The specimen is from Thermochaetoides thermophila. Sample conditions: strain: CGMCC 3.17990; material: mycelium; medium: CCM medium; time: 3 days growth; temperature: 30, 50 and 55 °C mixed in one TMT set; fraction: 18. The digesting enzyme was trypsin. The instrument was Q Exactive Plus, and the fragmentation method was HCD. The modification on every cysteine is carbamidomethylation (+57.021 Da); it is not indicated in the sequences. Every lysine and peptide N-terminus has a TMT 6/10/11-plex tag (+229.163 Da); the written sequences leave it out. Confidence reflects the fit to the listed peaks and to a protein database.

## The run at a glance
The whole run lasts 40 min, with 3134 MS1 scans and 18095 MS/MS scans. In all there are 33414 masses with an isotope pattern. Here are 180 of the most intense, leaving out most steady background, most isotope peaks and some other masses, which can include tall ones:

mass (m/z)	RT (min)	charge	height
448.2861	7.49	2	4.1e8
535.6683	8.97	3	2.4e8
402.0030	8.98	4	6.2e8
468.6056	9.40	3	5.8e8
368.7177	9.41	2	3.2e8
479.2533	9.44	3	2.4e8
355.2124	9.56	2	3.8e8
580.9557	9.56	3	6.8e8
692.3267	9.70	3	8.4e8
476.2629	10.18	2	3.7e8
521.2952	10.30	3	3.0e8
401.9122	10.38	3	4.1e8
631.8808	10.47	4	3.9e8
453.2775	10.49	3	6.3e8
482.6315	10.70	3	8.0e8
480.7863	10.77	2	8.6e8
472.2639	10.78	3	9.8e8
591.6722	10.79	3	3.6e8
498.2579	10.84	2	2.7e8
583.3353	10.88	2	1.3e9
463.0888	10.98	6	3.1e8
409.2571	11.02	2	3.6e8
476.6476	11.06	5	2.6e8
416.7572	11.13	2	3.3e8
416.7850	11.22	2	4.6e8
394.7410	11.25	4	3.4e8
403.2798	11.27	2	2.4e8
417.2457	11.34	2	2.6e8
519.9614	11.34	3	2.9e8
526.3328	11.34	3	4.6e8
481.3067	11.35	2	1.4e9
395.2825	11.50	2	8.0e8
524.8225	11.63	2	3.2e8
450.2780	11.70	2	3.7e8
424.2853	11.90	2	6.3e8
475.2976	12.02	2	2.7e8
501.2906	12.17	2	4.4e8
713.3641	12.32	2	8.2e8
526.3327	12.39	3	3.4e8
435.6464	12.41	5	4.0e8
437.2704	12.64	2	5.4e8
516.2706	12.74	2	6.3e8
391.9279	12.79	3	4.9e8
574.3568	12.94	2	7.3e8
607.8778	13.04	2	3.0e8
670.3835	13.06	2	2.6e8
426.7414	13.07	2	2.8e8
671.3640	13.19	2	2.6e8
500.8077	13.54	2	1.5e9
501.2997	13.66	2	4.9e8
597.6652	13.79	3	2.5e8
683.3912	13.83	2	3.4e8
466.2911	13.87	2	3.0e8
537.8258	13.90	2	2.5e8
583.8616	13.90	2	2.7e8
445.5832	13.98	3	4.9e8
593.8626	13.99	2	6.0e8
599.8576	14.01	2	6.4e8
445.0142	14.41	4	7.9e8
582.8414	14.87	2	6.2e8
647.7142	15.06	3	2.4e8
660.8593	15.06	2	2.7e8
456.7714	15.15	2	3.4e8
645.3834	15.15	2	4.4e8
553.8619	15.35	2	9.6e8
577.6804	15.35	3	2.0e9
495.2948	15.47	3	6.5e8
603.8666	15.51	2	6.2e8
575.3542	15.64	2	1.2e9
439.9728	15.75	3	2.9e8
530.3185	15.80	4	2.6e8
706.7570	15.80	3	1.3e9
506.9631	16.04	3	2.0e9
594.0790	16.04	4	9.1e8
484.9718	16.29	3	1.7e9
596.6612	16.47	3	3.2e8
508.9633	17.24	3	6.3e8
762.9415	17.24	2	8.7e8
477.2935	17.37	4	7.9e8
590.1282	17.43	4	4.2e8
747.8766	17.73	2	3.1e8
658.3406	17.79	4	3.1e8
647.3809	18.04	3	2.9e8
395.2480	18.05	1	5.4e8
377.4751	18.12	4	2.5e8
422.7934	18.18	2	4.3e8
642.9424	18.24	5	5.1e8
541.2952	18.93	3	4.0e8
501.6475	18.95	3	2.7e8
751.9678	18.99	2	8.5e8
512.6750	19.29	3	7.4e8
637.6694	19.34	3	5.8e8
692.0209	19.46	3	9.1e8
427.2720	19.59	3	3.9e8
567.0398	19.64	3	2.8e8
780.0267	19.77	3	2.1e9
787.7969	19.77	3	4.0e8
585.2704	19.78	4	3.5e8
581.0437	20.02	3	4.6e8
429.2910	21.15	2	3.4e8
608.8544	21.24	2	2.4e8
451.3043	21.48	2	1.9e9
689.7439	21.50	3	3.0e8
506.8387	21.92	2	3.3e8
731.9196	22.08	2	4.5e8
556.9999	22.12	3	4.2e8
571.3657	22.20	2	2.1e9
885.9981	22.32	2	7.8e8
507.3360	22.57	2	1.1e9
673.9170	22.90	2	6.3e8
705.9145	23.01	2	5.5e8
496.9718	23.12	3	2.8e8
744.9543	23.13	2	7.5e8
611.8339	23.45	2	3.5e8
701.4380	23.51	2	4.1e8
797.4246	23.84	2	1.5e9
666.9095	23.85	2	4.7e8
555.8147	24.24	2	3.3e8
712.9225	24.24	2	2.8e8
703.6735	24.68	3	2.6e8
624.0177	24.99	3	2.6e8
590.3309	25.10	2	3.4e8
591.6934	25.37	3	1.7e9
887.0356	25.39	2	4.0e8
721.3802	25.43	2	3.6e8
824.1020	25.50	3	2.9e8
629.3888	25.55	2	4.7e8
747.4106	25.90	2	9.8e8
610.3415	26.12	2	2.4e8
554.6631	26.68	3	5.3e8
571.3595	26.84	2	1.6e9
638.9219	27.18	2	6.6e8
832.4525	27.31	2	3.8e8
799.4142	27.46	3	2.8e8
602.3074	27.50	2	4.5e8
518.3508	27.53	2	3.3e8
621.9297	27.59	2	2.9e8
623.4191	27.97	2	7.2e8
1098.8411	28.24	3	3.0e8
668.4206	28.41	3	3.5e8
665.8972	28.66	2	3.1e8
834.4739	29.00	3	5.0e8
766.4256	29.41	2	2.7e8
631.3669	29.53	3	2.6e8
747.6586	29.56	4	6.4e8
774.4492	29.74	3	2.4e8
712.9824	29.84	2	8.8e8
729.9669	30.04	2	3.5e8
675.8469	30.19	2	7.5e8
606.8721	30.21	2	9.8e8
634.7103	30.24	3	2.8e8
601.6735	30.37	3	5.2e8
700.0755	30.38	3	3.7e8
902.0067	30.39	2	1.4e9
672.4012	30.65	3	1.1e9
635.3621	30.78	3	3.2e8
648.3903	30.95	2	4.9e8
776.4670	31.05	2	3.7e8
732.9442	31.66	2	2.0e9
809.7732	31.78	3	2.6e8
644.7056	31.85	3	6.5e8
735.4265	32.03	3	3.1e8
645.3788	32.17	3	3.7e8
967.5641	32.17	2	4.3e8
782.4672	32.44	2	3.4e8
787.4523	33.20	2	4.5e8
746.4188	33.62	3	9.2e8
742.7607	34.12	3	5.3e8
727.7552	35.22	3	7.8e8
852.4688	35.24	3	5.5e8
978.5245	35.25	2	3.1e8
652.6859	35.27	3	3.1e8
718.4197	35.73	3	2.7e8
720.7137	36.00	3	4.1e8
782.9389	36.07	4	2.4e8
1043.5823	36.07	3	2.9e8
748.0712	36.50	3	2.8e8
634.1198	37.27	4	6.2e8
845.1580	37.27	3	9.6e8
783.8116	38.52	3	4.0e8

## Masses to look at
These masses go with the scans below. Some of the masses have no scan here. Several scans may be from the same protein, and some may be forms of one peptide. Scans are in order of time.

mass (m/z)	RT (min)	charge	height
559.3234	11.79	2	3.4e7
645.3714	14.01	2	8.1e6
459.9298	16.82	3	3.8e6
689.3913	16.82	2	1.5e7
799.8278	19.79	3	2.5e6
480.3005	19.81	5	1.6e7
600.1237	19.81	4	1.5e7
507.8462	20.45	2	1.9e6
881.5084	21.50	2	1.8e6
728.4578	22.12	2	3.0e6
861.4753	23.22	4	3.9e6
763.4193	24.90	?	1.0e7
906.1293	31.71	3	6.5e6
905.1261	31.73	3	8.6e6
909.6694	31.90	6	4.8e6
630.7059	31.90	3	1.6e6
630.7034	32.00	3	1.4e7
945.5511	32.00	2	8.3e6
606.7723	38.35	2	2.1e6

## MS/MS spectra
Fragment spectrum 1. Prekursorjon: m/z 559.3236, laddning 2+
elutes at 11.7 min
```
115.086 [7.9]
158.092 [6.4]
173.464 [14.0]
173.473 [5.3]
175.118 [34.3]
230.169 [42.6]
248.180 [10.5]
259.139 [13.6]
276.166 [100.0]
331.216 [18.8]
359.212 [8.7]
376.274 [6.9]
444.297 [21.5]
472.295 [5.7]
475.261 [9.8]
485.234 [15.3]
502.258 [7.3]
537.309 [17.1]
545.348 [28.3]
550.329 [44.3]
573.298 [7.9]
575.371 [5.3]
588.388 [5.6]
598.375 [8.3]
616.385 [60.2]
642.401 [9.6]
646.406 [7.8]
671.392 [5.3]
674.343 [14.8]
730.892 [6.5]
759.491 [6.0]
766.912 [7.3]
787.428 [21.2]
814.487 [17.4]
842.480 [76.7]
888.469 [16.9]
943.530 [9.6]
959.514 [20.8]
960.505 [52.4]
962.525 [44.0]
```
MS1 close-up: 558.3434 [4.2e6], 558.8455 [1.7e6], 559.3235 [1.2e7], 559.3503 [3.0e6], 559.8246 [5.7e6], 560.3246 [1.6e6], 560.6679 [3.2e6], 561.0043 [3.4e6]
Plausible peptides:
1. TLTAPETR [firm]
Source protein: COP9 signalosome complex subunit 4 (CTHT_0003680, G0RZP3, Chaetomium thermophilum)
Peaks accounted for: y1-NH3 = 158.092, y1 = 175.118, whole tag = 230.169, y2-NH3 = 259.139, y2 = 276.166, b1 = 331.216, b2 = 444.297, y4-NH3 = 485.234, y4 = 502.258, b3 = 545.348, y5 = 573.298, a4 = 588.388, b4-H2O = 598.375, b4 = 616.385, y6 = 674.343, y7 = 787.428, a6 = 814.487, b6 = 842.480, b7 = 943.530

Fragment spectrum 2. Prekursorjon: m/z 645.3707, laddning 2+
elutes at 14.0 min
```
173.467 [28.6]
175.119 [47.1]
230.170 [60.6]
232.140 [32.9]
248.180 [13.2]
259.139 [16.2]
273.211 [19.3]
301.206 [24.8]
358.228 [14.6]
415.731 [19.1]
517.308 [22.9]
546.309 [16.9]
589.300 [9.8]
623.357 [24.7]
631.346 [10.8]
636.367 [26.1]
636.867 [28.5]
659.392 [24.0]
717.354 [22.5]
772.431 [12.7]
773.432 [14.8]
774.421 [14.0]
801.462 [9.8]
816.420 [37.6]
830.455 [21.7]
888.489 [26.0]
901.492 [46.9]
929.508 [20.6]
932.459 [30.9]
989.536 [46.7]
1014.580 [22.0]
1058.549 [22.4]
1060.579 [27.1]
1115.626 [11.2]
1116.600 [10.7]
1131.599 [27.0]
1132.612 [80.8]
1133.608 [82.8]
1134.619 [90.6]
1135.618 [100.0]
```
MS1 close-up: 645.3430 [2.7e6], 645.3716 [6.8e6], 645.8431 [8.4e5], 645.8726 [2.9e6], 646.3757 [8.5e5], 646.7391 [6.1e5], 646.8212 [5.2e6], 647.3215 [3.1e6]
Plausible peptides:
1. ATSGINGALTR [firm]
Source protein: fumarate reductase (NADH) (CTHT_0054940, G0SBV6, Chaetomium thermophilum)
Peaks accounted for: y1 = 175.119, whole tag = 230.170, y2-NH3 = 259.139, a1 = 273.211, b1 = 301.206, y5 = 517.308, b4 = 546.309, y6 = 631.346, p-H2O^2+ = 636.367, p-H2O^2+ iso1 = 636.867, b5 = 659.392, b6 = 773.432, y8 = 801.462, b7 = 830.455, y9 = 888.489, b8 = 901.492, y10 = 989.536, b9 = 1014.580, b10 = 1115.626

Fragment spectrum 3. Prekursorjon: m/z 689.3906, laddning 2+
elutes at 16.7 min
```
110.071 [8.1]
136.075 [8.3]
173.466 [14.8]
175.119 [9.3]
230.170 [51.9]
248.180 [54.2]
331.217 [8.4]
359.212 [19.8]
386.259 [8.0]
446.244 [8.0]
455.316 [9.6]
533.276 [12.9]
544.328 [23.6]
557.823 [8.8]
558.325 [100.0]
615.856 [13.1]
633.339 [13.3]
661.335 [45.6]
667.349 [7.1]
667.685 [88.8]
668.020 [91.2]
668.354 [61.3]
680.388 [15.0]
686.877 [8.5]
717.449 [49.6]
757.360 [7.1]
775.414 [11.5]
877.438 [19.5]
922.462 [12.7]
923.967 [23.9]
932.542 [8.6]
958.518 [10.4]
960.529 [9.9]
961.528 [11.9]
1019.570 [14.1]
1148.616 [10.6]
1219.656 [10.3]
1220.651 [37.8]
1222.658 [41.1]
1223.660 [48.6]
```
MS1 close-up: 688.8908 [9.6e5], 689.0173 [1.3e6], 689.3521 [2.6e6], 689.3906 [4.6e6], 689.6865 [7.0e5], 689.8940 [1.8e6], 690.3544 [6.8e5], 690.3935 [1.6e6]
Plausible peptides:
1. ESSQPKPF [good]
Source protein: fumarate reductase (NADH) (CTHT_0054940, G0SBV6, Chaetomium thermophilum)
Peaks accounted for: whole tag = 230.170, a1 = 331.217, b1 = 359.212, b2 = 446.244, b3 = 533.276, b6^2+ = 558.325, a4 = 633.339, b4 = 661.335, p-H2O^2+ = 680.388, y4 = 717.449, y6 = 932.542, y7 = 1019.570

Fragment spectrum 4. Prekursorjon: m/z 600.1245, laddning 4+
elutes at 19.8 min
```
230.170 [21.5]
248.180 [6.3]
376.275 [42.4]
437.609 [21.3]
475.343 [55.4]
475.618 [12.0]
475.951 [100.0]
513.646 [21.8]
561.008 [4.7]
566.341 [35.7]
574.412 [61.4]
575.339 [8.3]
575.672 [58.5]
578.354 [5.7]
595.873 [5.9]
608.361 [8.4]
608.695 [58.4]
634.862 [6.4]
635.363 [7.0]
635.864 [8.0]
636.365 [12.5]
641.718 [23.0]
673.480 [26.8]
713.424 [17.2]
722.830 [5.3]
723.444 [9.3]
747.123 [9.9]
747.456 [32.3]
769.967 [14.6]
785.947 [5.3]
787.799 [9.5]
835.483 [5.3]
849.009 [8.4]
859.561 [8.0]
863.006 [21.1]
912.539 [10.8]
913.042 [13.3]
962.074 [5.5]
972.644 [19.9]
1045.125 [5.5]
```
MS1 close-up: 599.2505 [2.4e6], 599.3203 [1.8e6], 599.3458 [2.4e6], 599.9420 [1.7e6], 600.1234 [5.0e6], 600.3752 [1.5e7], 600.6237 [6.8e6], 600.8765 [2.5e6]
Plausible peptides:
1. HNKKDDLWVVVK [firm]
Source protein: fumarate reductase (NADH) (CTHT_0054940, G0SBV6, Chaetomium thermophilum)
Peaks accounted for: whole tag = 230.170, y1 = 376.275, b5^3+ = 437.609, y2 = 475.343, b6^3+ = 475.951, b7^3+ = 513.646, y3 = 574.412, b8^3+ = 575.672, p-NH3^4+ = 595.873, b9^3+ = 608.695, b10^3+ = 641.718, y4 = 673.480, b6^2+ = 713.424, b7^2+ = 769.967, y5 = 859.561, b8^2+ = 863.006, b9^2+ = 912.539, b9^2+ iso1 = 913.042, b10^2+ = 962.074, y6 = 972.644

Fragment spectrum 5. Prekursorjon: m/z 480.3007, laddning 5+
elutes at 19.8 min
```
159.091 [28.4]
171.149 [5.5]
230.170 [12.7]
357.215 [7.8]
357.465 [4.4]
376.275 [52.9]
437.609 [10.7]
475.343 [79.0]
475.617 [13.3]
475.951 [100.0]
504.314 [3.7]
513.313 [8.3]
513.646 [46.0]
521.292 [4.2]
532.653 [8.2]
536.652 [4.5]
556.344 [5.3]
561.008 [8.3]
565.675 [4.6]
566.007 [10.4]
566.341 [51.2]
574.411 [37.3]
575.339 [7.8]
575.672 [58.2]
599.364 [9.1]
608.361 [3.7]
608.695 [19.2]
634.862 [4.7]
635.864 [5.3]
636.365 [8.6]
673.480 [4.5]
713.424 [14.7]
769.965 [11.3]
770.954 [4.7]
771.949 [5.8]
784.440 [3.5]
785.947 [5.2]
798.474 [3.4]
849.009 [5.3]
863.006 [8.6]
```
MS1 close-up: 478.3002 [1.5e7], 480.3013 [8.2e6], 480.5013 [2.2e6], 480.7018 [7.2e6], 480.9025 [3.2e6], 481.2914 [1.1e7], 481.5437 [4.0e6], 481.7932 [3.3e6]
Same neutral mass as scan 4, at another charge and at about the same time. Recurring here: that scan's b7^3+, b8^2+, b8^3+, b9^3+, y1, y2, y3 and y4.
Plausible peptides:
1. HNKKDDLWVVVK [firm]
Source protein: fumarate reductase (NADH) (CTHT_0054940, G0SBV6, Chaetomium thermophilum)
Peaks accounted for: imm(W) = 159.091, whole tag = 230.170, y1 = 376.275, b5^3+ = 437.609, y2 = 475.343, b6^3+ = 475.951, b7^3+ = 513.646, y3 = 574.411, b8^3+ = 575.672, b9^3+ = 608.695, y4 = 673.480, b6^2+ = 713.424, b7^2+ = 769.965, b8^2+ = 863.006

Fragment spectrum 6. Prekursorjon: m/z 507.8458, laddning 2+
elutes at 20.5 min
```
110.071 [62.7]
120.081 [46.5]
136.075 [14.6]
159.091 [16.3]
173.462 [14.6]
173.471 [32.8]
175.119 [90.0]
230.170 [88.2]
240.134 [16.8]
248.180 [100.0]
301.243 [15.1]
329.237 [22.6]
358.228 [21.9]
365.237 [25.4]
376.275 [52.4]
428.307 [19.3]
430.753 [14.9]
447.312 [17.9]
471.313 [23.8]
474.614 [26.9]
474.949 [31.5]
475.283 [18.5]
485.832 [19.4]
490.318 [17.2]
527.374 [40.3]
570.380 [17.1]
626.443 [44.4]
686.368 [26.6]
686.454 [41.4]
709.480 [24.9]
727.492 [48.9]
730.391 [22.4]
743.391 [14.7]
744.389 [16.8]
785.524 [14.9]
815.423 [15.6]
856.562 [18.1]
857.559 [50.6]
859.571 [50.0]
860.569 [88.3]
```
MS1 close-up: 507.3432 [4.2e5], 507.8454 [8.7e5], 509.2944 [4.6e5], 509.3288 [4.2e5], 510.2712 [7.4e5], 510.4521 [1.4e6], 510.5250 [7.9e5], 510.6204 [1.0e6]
Plausible peptides:
1. VVVVTIR [firm]
Source protein: Pyridoxamine 5'-phosphate oxidase-like protein (CTHT_0001150, G0RYZ8, Chaetomium thermophilum)
Peaks accounted for: y1 = 175.119, whole tag = 230.170, a1 = 301.243, b1 = 329.237, b2 = 428.307, b3 = 527.374, b4 = 626.443, y6 = 686.454, b5-H2O = 709.480, b5 = 727.492

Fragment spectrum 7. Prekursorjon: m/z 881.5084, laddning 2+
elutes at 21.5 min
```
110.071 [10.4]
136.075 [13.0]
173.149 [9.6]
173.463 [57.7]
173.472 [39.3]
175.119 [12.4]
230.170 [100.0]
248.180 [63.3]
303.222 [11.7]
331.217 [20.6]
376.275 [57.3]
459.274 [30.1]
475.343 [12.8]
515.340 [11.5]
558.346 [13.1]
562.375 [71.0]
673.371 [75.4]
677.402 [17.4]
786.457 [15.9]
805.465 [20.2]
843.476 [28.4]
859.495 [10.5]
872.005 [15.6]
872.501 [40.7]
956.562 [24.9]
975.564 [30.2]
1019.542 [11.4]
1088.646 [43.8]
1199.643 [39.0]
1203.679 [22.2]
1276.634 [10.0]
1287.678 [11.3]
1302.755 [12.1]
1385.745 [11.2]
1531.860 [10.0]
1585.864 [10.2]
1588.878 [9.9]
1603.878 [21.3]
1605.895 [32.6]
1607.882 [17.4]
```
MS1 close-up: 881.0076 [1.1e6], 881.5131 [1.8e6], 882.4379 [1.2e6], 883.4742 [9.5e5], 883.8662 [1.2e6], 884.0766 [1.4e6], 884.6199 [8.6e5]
Plausible peptides:
1. TQVDLGIQDSVK via the M+1 peak [firm]
Source protein: fumarate reductase (NADH) (CTHT_0054940, G0SBV6, Chaetomium thermophilum)
Peaks accounted for: whole tag = 230.170, a1 = 303.222, b1 = 331.217, y1 = 376.275, b2 = 459.274, y2 = 475.343, b3 = 558.346, y3 = 562.375, b4 = 673.371, y4 = 677.402, b5 = 786.457, y5 = 805.465, b6 = 843.476, p-H2O^2+ = 872.005, p-NH3^2+ = 872.501, b7 = 956.562, y7 = 975.564, y8 = 1088.646, b9 = 1199.643, y9 = 1203.679, y10 = 1302.755, b11 = 1385.745

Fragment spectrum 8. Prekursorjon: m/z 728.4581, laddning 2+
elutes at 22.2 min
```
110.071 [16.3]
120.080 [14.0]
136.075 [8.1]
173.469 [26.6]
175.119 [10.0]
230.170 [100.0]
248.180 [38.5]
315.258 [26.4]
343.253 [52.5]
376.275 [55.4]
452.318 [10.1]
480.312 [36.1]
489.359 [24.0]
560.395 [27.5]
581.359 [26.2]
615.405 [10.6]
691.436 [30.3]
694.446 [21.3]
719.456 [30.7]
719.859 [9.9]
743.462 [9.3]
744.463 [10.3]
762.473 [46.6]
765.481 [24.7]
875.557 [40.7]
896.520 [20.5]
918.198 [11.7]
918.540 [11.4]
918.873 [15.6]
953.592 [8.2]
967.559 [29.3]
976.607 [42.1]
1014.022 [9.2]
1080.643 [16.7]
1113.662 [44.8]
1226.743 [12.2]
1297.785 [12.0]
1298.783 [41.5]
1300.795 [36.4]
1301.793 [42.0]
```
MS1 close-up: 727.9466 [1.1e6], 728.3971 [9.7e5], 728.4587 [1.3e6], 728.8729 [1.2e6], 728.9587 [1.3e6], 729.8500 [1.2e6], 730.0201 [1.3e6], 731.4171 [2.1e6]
Plausible peptides:
1. LHTLAMAIK [firm]
Source protein: COP9 signalosome complex subunit 4 (CTHT_0003680, G0RZP3, Chaetomium thermophilum)
Peaks accounted for: imm(H) = 110.071, whole tag = 230.170, a1 = 315.258, b1 = 343.253, y1 = 376.275, a2 = 452.318, b2 = 480.312, y2 = 489.359, y3 = 560.395, b3 = 581.359, y4 = 691.436, b4 = 694.446, p-H2O^2+ = 719.456, y5 = 762.473, b5 = 765.481, y6 = 875.557, b6 = 896.520, b7 = 967.559, y7 = 976.607, b8 = 1080.643, y8 = 1113.662

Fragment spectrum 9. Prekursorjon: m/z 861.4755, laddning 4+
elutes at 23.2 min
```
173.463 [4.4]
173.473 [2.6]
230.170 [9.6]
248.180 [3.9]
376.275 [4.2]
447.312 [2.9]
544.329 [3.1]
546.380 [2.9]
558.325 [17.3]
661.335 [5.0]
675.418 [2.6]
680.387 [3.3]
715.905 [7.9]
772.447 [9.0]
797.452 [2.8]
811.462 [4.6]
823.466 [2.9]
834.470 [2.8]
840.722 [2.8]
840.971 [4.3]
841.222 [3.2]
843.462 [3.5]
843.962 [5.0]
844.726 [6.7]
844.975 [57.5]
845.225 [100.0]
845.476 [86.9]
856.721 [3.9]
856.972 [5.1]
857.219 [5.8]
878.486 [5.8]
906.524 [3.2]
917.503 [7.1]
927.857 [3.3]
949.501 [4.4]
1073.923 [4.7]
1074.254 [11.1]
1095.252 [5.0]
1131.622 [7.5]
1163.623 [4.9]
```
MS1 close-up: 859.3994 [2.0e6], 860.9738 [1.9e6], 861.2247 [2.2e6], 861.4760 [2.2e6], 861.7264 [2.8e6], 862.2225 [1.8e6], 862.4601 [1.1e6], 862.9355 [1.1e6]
Plausible peptides:
1. ESSQPKPFAIPDKEFTM[Oxidation]EEVAK via the M+2 peak [good]
Source protein: fumarate reductase (NADH) (CTHT_0054940, G0SBV6, Chaetomium thermophilum)
Peaks accounted for: whole tag = 230.170, y1 = 376.275, y2 = 447.312, y3 = 546.380, b6^2+ = 558.325, b4 = 661.335, y4 = 675.418, b8^2+ = 680.387, b9^2+ = 715.905, b10^2+ = 772.447, y10-CH4SO^2+ = 811.462, y10^2+ = 843.462, y10^2+ iso1 = 843.962, p-CH4SO^4+ = 844.975, p-CH4SO^4+ iso1 = 845.225, p-CH4SO^4+ iso2 = 845.476, p-NH3^4+ = 856.721, p-NH3^4+ iso1 = 856.972, p-NH3^4+ iso2 = 857.219, b12^2+ = 878.486, y12-CH4SO^2+ = 917.503, y12^2+ = 949.501, y16-CH4SO^2+ = 1131.622, y16^2+ = 1163.623

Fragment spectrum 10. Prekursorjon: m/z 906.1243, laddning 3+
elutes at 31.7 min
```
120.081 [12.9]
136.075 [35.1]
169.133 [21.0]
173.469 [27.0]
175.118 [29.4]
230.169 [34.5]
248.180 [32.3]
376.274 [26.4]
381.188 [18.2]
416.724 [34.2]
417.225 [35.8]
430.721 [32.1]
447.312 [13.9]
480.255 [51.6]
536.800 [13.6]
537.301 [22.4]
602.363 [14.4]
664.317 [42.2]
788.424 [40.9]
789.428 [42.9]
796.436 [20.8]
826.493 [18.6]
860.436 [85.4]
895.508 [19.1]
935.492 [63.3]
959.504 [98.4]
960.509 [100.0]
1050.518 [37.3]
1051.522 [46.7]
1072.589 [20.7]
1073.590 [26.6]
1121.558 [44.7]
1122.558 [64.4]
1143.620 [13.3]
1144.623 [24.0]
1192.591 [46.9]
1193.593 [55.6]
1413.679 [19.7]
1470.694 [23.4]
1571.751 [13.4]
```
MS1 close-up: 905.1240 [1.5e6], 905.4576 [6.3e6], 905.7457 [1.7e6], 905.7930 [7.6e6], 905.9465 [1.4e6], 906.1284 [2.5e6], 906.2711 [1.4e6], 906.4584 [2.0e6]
Plausible peptides:
1. TM[Oxidation]EGPVVLATGGYAADFGENSLLR via the M+3 peak [good]
Source protein: fumarate reductase (NADH) (CTHT_0054940, G0SBV6, Chaetomium thermophilum)
Peaks accounted for: imm(F) = 120.081, imm(Y) = 136.075, y1 = 175.118, whole tag = 230.169, y5 = 602.363, b4 = 664.317, y7 = 788.424, y7 iso1 = 789.428, b6-CH4SO = 796.436, b6 = 860.436, b7-CH4SO = 895.508, y8 = 935.492, b7 = 959.504, b7 iso1 = 960.509, y9 = 1050.518, y9 iso1 = 1051.522, b8 = 1072.589, b8 iso1 = 1073.590, y10 = 1121.558, y10 iso1 = 1122.558, b9 = 1143.620, b9 iso1 = 1144.623, y11 = 1192.591, y11 iso1 = 1193.593

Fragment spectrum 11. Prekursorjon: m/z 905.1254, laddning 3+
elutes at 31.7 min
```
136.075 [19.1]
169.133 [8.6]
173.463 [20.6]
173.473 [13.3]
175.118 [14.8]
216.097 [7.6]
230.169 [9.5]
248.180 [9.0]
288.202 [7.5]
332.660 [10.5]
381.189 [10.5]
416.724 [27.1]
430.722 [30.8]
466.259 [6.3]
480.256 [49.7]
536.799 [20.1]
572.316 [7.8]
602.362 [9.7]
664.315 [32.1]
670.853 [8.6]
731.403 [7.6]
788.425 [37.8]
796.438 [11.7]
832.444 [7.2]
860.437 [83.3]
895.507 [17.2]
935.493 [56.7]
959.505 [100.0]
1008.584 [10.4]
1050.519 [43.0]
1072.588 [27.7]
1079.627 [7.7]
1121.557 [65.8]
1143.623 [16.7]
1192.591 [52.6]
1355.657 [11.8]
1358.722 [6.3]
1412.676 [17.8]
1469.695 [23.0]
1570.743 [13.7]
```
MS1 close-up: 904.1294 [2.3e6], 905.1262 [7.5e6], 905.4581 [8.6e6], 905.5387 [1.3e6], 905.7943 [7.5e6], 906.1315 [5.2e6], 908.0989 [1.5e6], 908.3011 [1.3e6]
Plausible peptides:
1. TM[Oxidation]EGPVVLATGGYAADFGENSLLR [firm]
Source protein: fumarate reductase (NADH) (CTHT_0054940, G0SBV6, Chaetomium thermophilum)
Peaks accounted for: imm(Y) = 136.075, y1 = 175.118, internal TGG = 216.097, whole tag = 230.169, y2 = 288.202, y5 = 602.362, b4 = 664.315, y6 = 731.403, y7 = 788.425, b6-CH4SO = 796.438, a6 = 832.444, b6 = 860.437, b7-CH4SO = 895.507, y8 = 935.493, b7 = 959.505, b8-CH4SO = 1008.584, y9 = 1050.519, b8 = 1072.588, b9-CH4SO = 1079.627, y10 = 1121.557, b9 = 1143.623, y11 = 1192.591, y12 = 1355.657, b12 = 1358.722, y13 = 1412.676, y14 = 1469.695, y15 = 1570.743

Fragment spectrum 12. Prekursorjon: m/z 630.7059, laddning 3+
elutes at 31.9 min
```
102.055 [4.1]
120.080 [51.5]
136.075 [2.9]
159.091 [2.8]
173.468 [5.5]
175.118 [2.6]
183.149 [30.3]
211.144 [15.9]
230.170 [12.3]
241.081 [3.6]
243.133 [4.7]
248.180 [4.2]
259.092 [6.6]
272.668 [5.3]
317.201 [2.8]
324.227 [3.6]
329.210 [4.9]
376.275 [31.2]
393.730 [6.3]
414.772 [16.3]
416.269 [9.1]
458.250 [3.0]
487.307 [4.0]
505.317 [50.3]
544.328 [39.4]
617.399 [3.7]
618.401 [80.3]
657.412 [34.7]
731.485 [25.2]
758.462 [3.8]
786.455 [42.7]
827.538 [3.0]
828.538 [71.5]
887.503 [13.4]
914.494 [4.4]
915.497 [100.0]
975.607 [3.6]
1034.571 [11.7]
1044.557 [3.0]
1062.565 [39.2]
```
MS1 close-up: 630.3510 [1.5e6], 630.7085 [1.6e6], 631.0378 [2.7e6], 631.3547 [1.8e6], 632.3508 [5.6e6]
Plausible peptides:
1. SVQLEEFPILEK [firm]
Source protein: COP9 signalosome complex subunit 4 (CTHT_0003680, G0RZP3, Chaetomium thermophilum)
Peaks accounted for: imm(E) = 102.055, imm(F) = 120.080, internal PI-CO = 183.149, internal PI = 211.144, whole tag = 230.170, internal EE-H2O = 241.081, internal LE = 243.133, internal EE = 259.092, b1 = 317.201, internal PIL = 324.227, y1 = 376.275, y5^2+ = 414.772, b2 = 416.269, y2-H2O = 487.307, y2 = 505.317, b3 = 544.328, y3 = 618.401, b4 = 657.412, y4 = 731.485, a5 = 758.462, b5 = 786.455, y5 = 828.538, a6 = 887.503, b6 = 915.497, y6 = 975.607, a7 = 1034.571, b7-H2O = 1044.557, b7 = 1062.565

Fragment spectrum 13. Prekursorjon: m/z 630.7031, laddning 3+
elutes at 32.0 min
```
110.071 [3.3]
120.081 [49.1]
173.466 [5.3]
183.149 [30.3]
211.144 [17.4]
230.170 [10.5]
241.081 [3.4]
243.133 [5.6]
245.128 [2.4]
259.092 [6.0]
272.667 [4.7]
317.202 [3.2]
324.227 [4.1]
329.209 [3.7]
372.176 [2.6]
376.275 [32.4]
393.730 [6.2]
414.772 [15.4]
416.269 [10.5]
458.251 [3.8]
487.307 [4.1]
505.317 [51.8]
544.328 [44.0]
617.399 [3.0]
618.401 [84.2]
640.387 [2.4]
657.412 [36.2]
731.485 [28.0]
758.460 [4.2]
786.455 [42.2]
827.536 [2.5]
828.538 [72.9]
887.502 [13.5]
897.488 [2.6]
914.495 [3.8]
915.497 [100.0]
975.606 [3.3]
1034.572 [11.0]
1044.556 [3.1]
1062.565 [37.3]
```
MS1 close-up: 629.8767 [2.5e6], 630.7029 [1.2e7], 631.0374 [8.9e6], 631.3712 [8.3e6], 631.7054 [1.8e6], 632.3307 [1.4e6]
The same precursor as scan 12 and at about the same time. Shared peaks include that scan's b7, y1, y2, y3, y4, y5, y5^2+ and y6.
Plausible peptides:
1. SVQLEEFPILEK [firm]
Source protein: COP9 signalosome complex subunit 4 (CTHT_0003680, G0RZP3, Chaetomium thermophilum)
Peaks accounted for: imm(F) = 120.081, internal PI-CO = 183.149, internal PI = 211.144, whole tag = 230.170, internal EE-H2O = 241.081, internal LE = 243.133, internal FP = 245.128, internal EE = 259.092, b1 = 317.202, internal PIL = 324.227, internal LEE = 372.176, y1 = 376.275, y5^2+ = 414.772, b2 = 416.269, y2-H2O = 487.307, y2 = 505.317, b3 = 544.328, y3 = 618.401, b4-NH3 = 640.387, b4 = 657.412, y4 = 731.485, a5 = 758.460, b5 = 786.455, y5 = 828.538, a6 = 887.502, b6-H2O = 897.488, b6 = 915.497, y6 = 975.606, a7 = 1034.572, b7-H2O = 1044.556, b7 = 1062.565

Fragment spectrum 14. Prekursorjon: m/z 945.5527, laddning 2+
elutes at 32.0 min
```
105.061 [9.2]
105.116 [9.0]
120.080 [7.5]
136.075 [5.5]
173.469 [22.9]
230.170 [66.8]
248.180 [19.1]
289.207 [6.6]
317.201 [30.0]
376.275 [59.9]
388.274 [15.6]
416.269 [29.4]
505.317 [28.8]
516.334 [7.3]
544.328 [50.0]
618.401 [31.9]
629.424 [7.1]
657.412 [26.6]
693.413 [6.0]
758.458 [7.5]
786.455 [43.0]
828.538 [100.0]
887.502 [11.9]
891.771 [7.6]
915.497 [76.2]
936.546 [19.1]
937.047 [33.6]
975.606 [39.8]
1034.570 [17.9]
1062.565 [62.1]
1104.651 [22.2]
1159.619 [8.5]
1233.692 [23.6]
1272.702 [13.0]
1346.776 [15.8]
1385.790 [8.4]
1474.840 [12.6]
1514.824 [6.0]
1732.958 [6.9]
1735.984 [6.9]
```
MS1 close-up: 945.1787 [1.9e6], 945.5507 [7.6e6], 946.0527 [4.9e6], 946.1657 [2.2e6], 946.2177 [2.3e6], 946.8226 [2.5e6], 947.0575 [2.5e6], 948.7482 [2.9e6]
Same neutral mass as scan 13, in a different charge state and at about the same time. Recurring here: that scan's b5, b6, b7, y1, y2, y3, y5 and y6.
Plausible peptides:
1. SVQLEEFPILEK [firm]
Source protein: COP9 signalosome complex subunit 4 (CTHT_0003680, G0RZP3, Chaetomium thermophilum)
Peaks accounted for: imm(F) = 120.080, whole tag = 230.170, a1 = 289.207, b1 = 317.201, y1 = 376.275, a2 = 388.274, b2 = 416.269, y2 = 505.317, a3 = 516.334, b3 = 544.328, y3 = 618.401, b4 = 657.412, a5 = 758.458, b5 = 786.455, y5 = 828.538, a6 = 887.502, b6 = 915.497, p-H2O^2+ = 936.546, p-H2O^2+ iso1 = 937.047, y6 = 975.606, a7 = 1034.570, b7 = 1062.565, y7 = 1104.651, b8 = 1159.619, y8 = 1233.692, b9 = 1272.702, y9 = 1346.776, b10 = 1385.790, y10 = 1474.840, b11 = 1514.824

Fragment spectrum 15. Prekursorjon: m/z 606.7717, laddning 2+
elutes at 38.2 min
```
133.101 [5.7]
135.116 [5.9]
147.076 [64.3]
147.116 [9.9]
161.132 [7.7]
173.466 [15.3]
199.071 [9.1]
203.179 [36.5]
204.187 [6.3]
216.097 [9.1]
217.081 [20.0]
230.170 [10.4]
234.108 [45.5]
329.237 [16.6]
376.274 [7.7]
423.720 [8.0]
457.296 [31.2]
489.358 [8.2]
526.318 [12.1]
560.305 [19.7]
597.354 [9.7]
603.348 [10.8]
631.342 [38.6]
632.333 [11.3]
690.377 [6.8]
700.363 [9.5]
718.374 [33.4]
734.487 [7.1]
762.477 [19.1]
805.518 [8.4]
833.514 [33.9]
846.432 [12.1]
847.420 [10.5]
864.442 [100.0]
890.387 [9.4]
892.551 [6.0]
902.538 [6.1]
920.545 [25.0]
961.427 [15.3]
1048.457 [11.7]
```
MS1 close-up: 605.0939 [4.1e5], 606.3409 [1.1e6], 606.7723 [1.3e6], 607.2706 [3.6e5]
Plausible peptides: no confident match

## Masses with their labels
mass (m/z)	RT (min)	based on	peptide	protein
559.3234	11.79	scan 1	TLTAPETR	COP9 signalosome complex subunit 4 (G0RZP3)
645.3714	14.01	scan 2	ATSGINGALTR	fumarate reductase (NADH) (G0SBV6)
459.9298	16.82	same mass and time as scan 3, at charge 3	ESSQPKPF	fumarate reductase (NADH) (G0SBV6)
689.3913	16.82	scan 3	ESSQPKPF	fumarate reductase (NADH) (G0SBV6)
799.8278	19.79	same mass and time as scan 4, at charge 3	HNKKDDLWVVVK	fumarate reductase (NADH) (G0SBV6)
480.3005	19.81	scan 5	HNKKDDLWVVVK	fumarate reductase (NADH) (G0SBV6)
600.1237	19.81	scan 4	HNKKDDLWVVVK	fumarate reductase (NADH) (G0SBV6)
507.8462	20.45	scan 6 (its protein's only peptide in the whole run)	VVVVTIR	Pyridoxamine 5'-phosphate oxidase-like protein (G0RYZ8) (rests on one peptide)
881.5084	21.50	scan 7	TQVDLGIQDSVK via the M+1 peak	fumarate reductase (NADH) (G0SBV6)
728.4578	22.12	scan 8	LHTLAMAIK	COP9 signalosome complex subunit 4 (G0RZP3)
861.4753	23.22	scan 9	ESSQPKPFAIPDKEFTM[Oxidation]EEVAK via the M+2 peak	fumarate reductase (NADH) (G0SBV6)
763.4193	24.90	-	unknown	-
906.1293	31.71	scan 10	TM[Oxidation]EGPVVLATGGYAADFGENSLLR via the M+3 peak	fumarate reductase (NADH) (G0SBV6)
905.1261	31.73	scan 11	TM[Oxidation]EGPVVLATGGYAADFGENSLLR	fumarate reductase (NADH) (G0SBV6)
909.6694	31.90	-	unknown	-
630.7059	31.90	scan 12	SVQLEEFPILEK	COP9 signalosome complex subunit 4 (G0RZP3)
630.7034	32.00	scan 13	SVQLEEFPILEK	COP9 signalosome complex subunit 4 (G0RZP3)
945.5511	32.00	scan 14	SVQLEEFPILEK	COP9 signalosome complex subunit 4 (G0RZP3)
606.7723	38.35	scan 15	unknown	-

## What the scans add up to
- Scans 1, 8, 12, 13 and 14: 3 peptides of COP9 signalosome complex subunit 4 (CTHT_0003680, G0RZP3, Chaetomium thermophilum). These scans cover residues 32-39, 227-235 and 259-270 of its 423 residues.
- Scans 2, 3, 4, 5, 7, 9, 10 and 11: 6 peptides of fumarate reductase (NADH) (CTHT_0054940, G0SBV6, Chaetomium thermophilum). These scans cover residues 45-67, 185-208 and 529-562 of its 624 residues.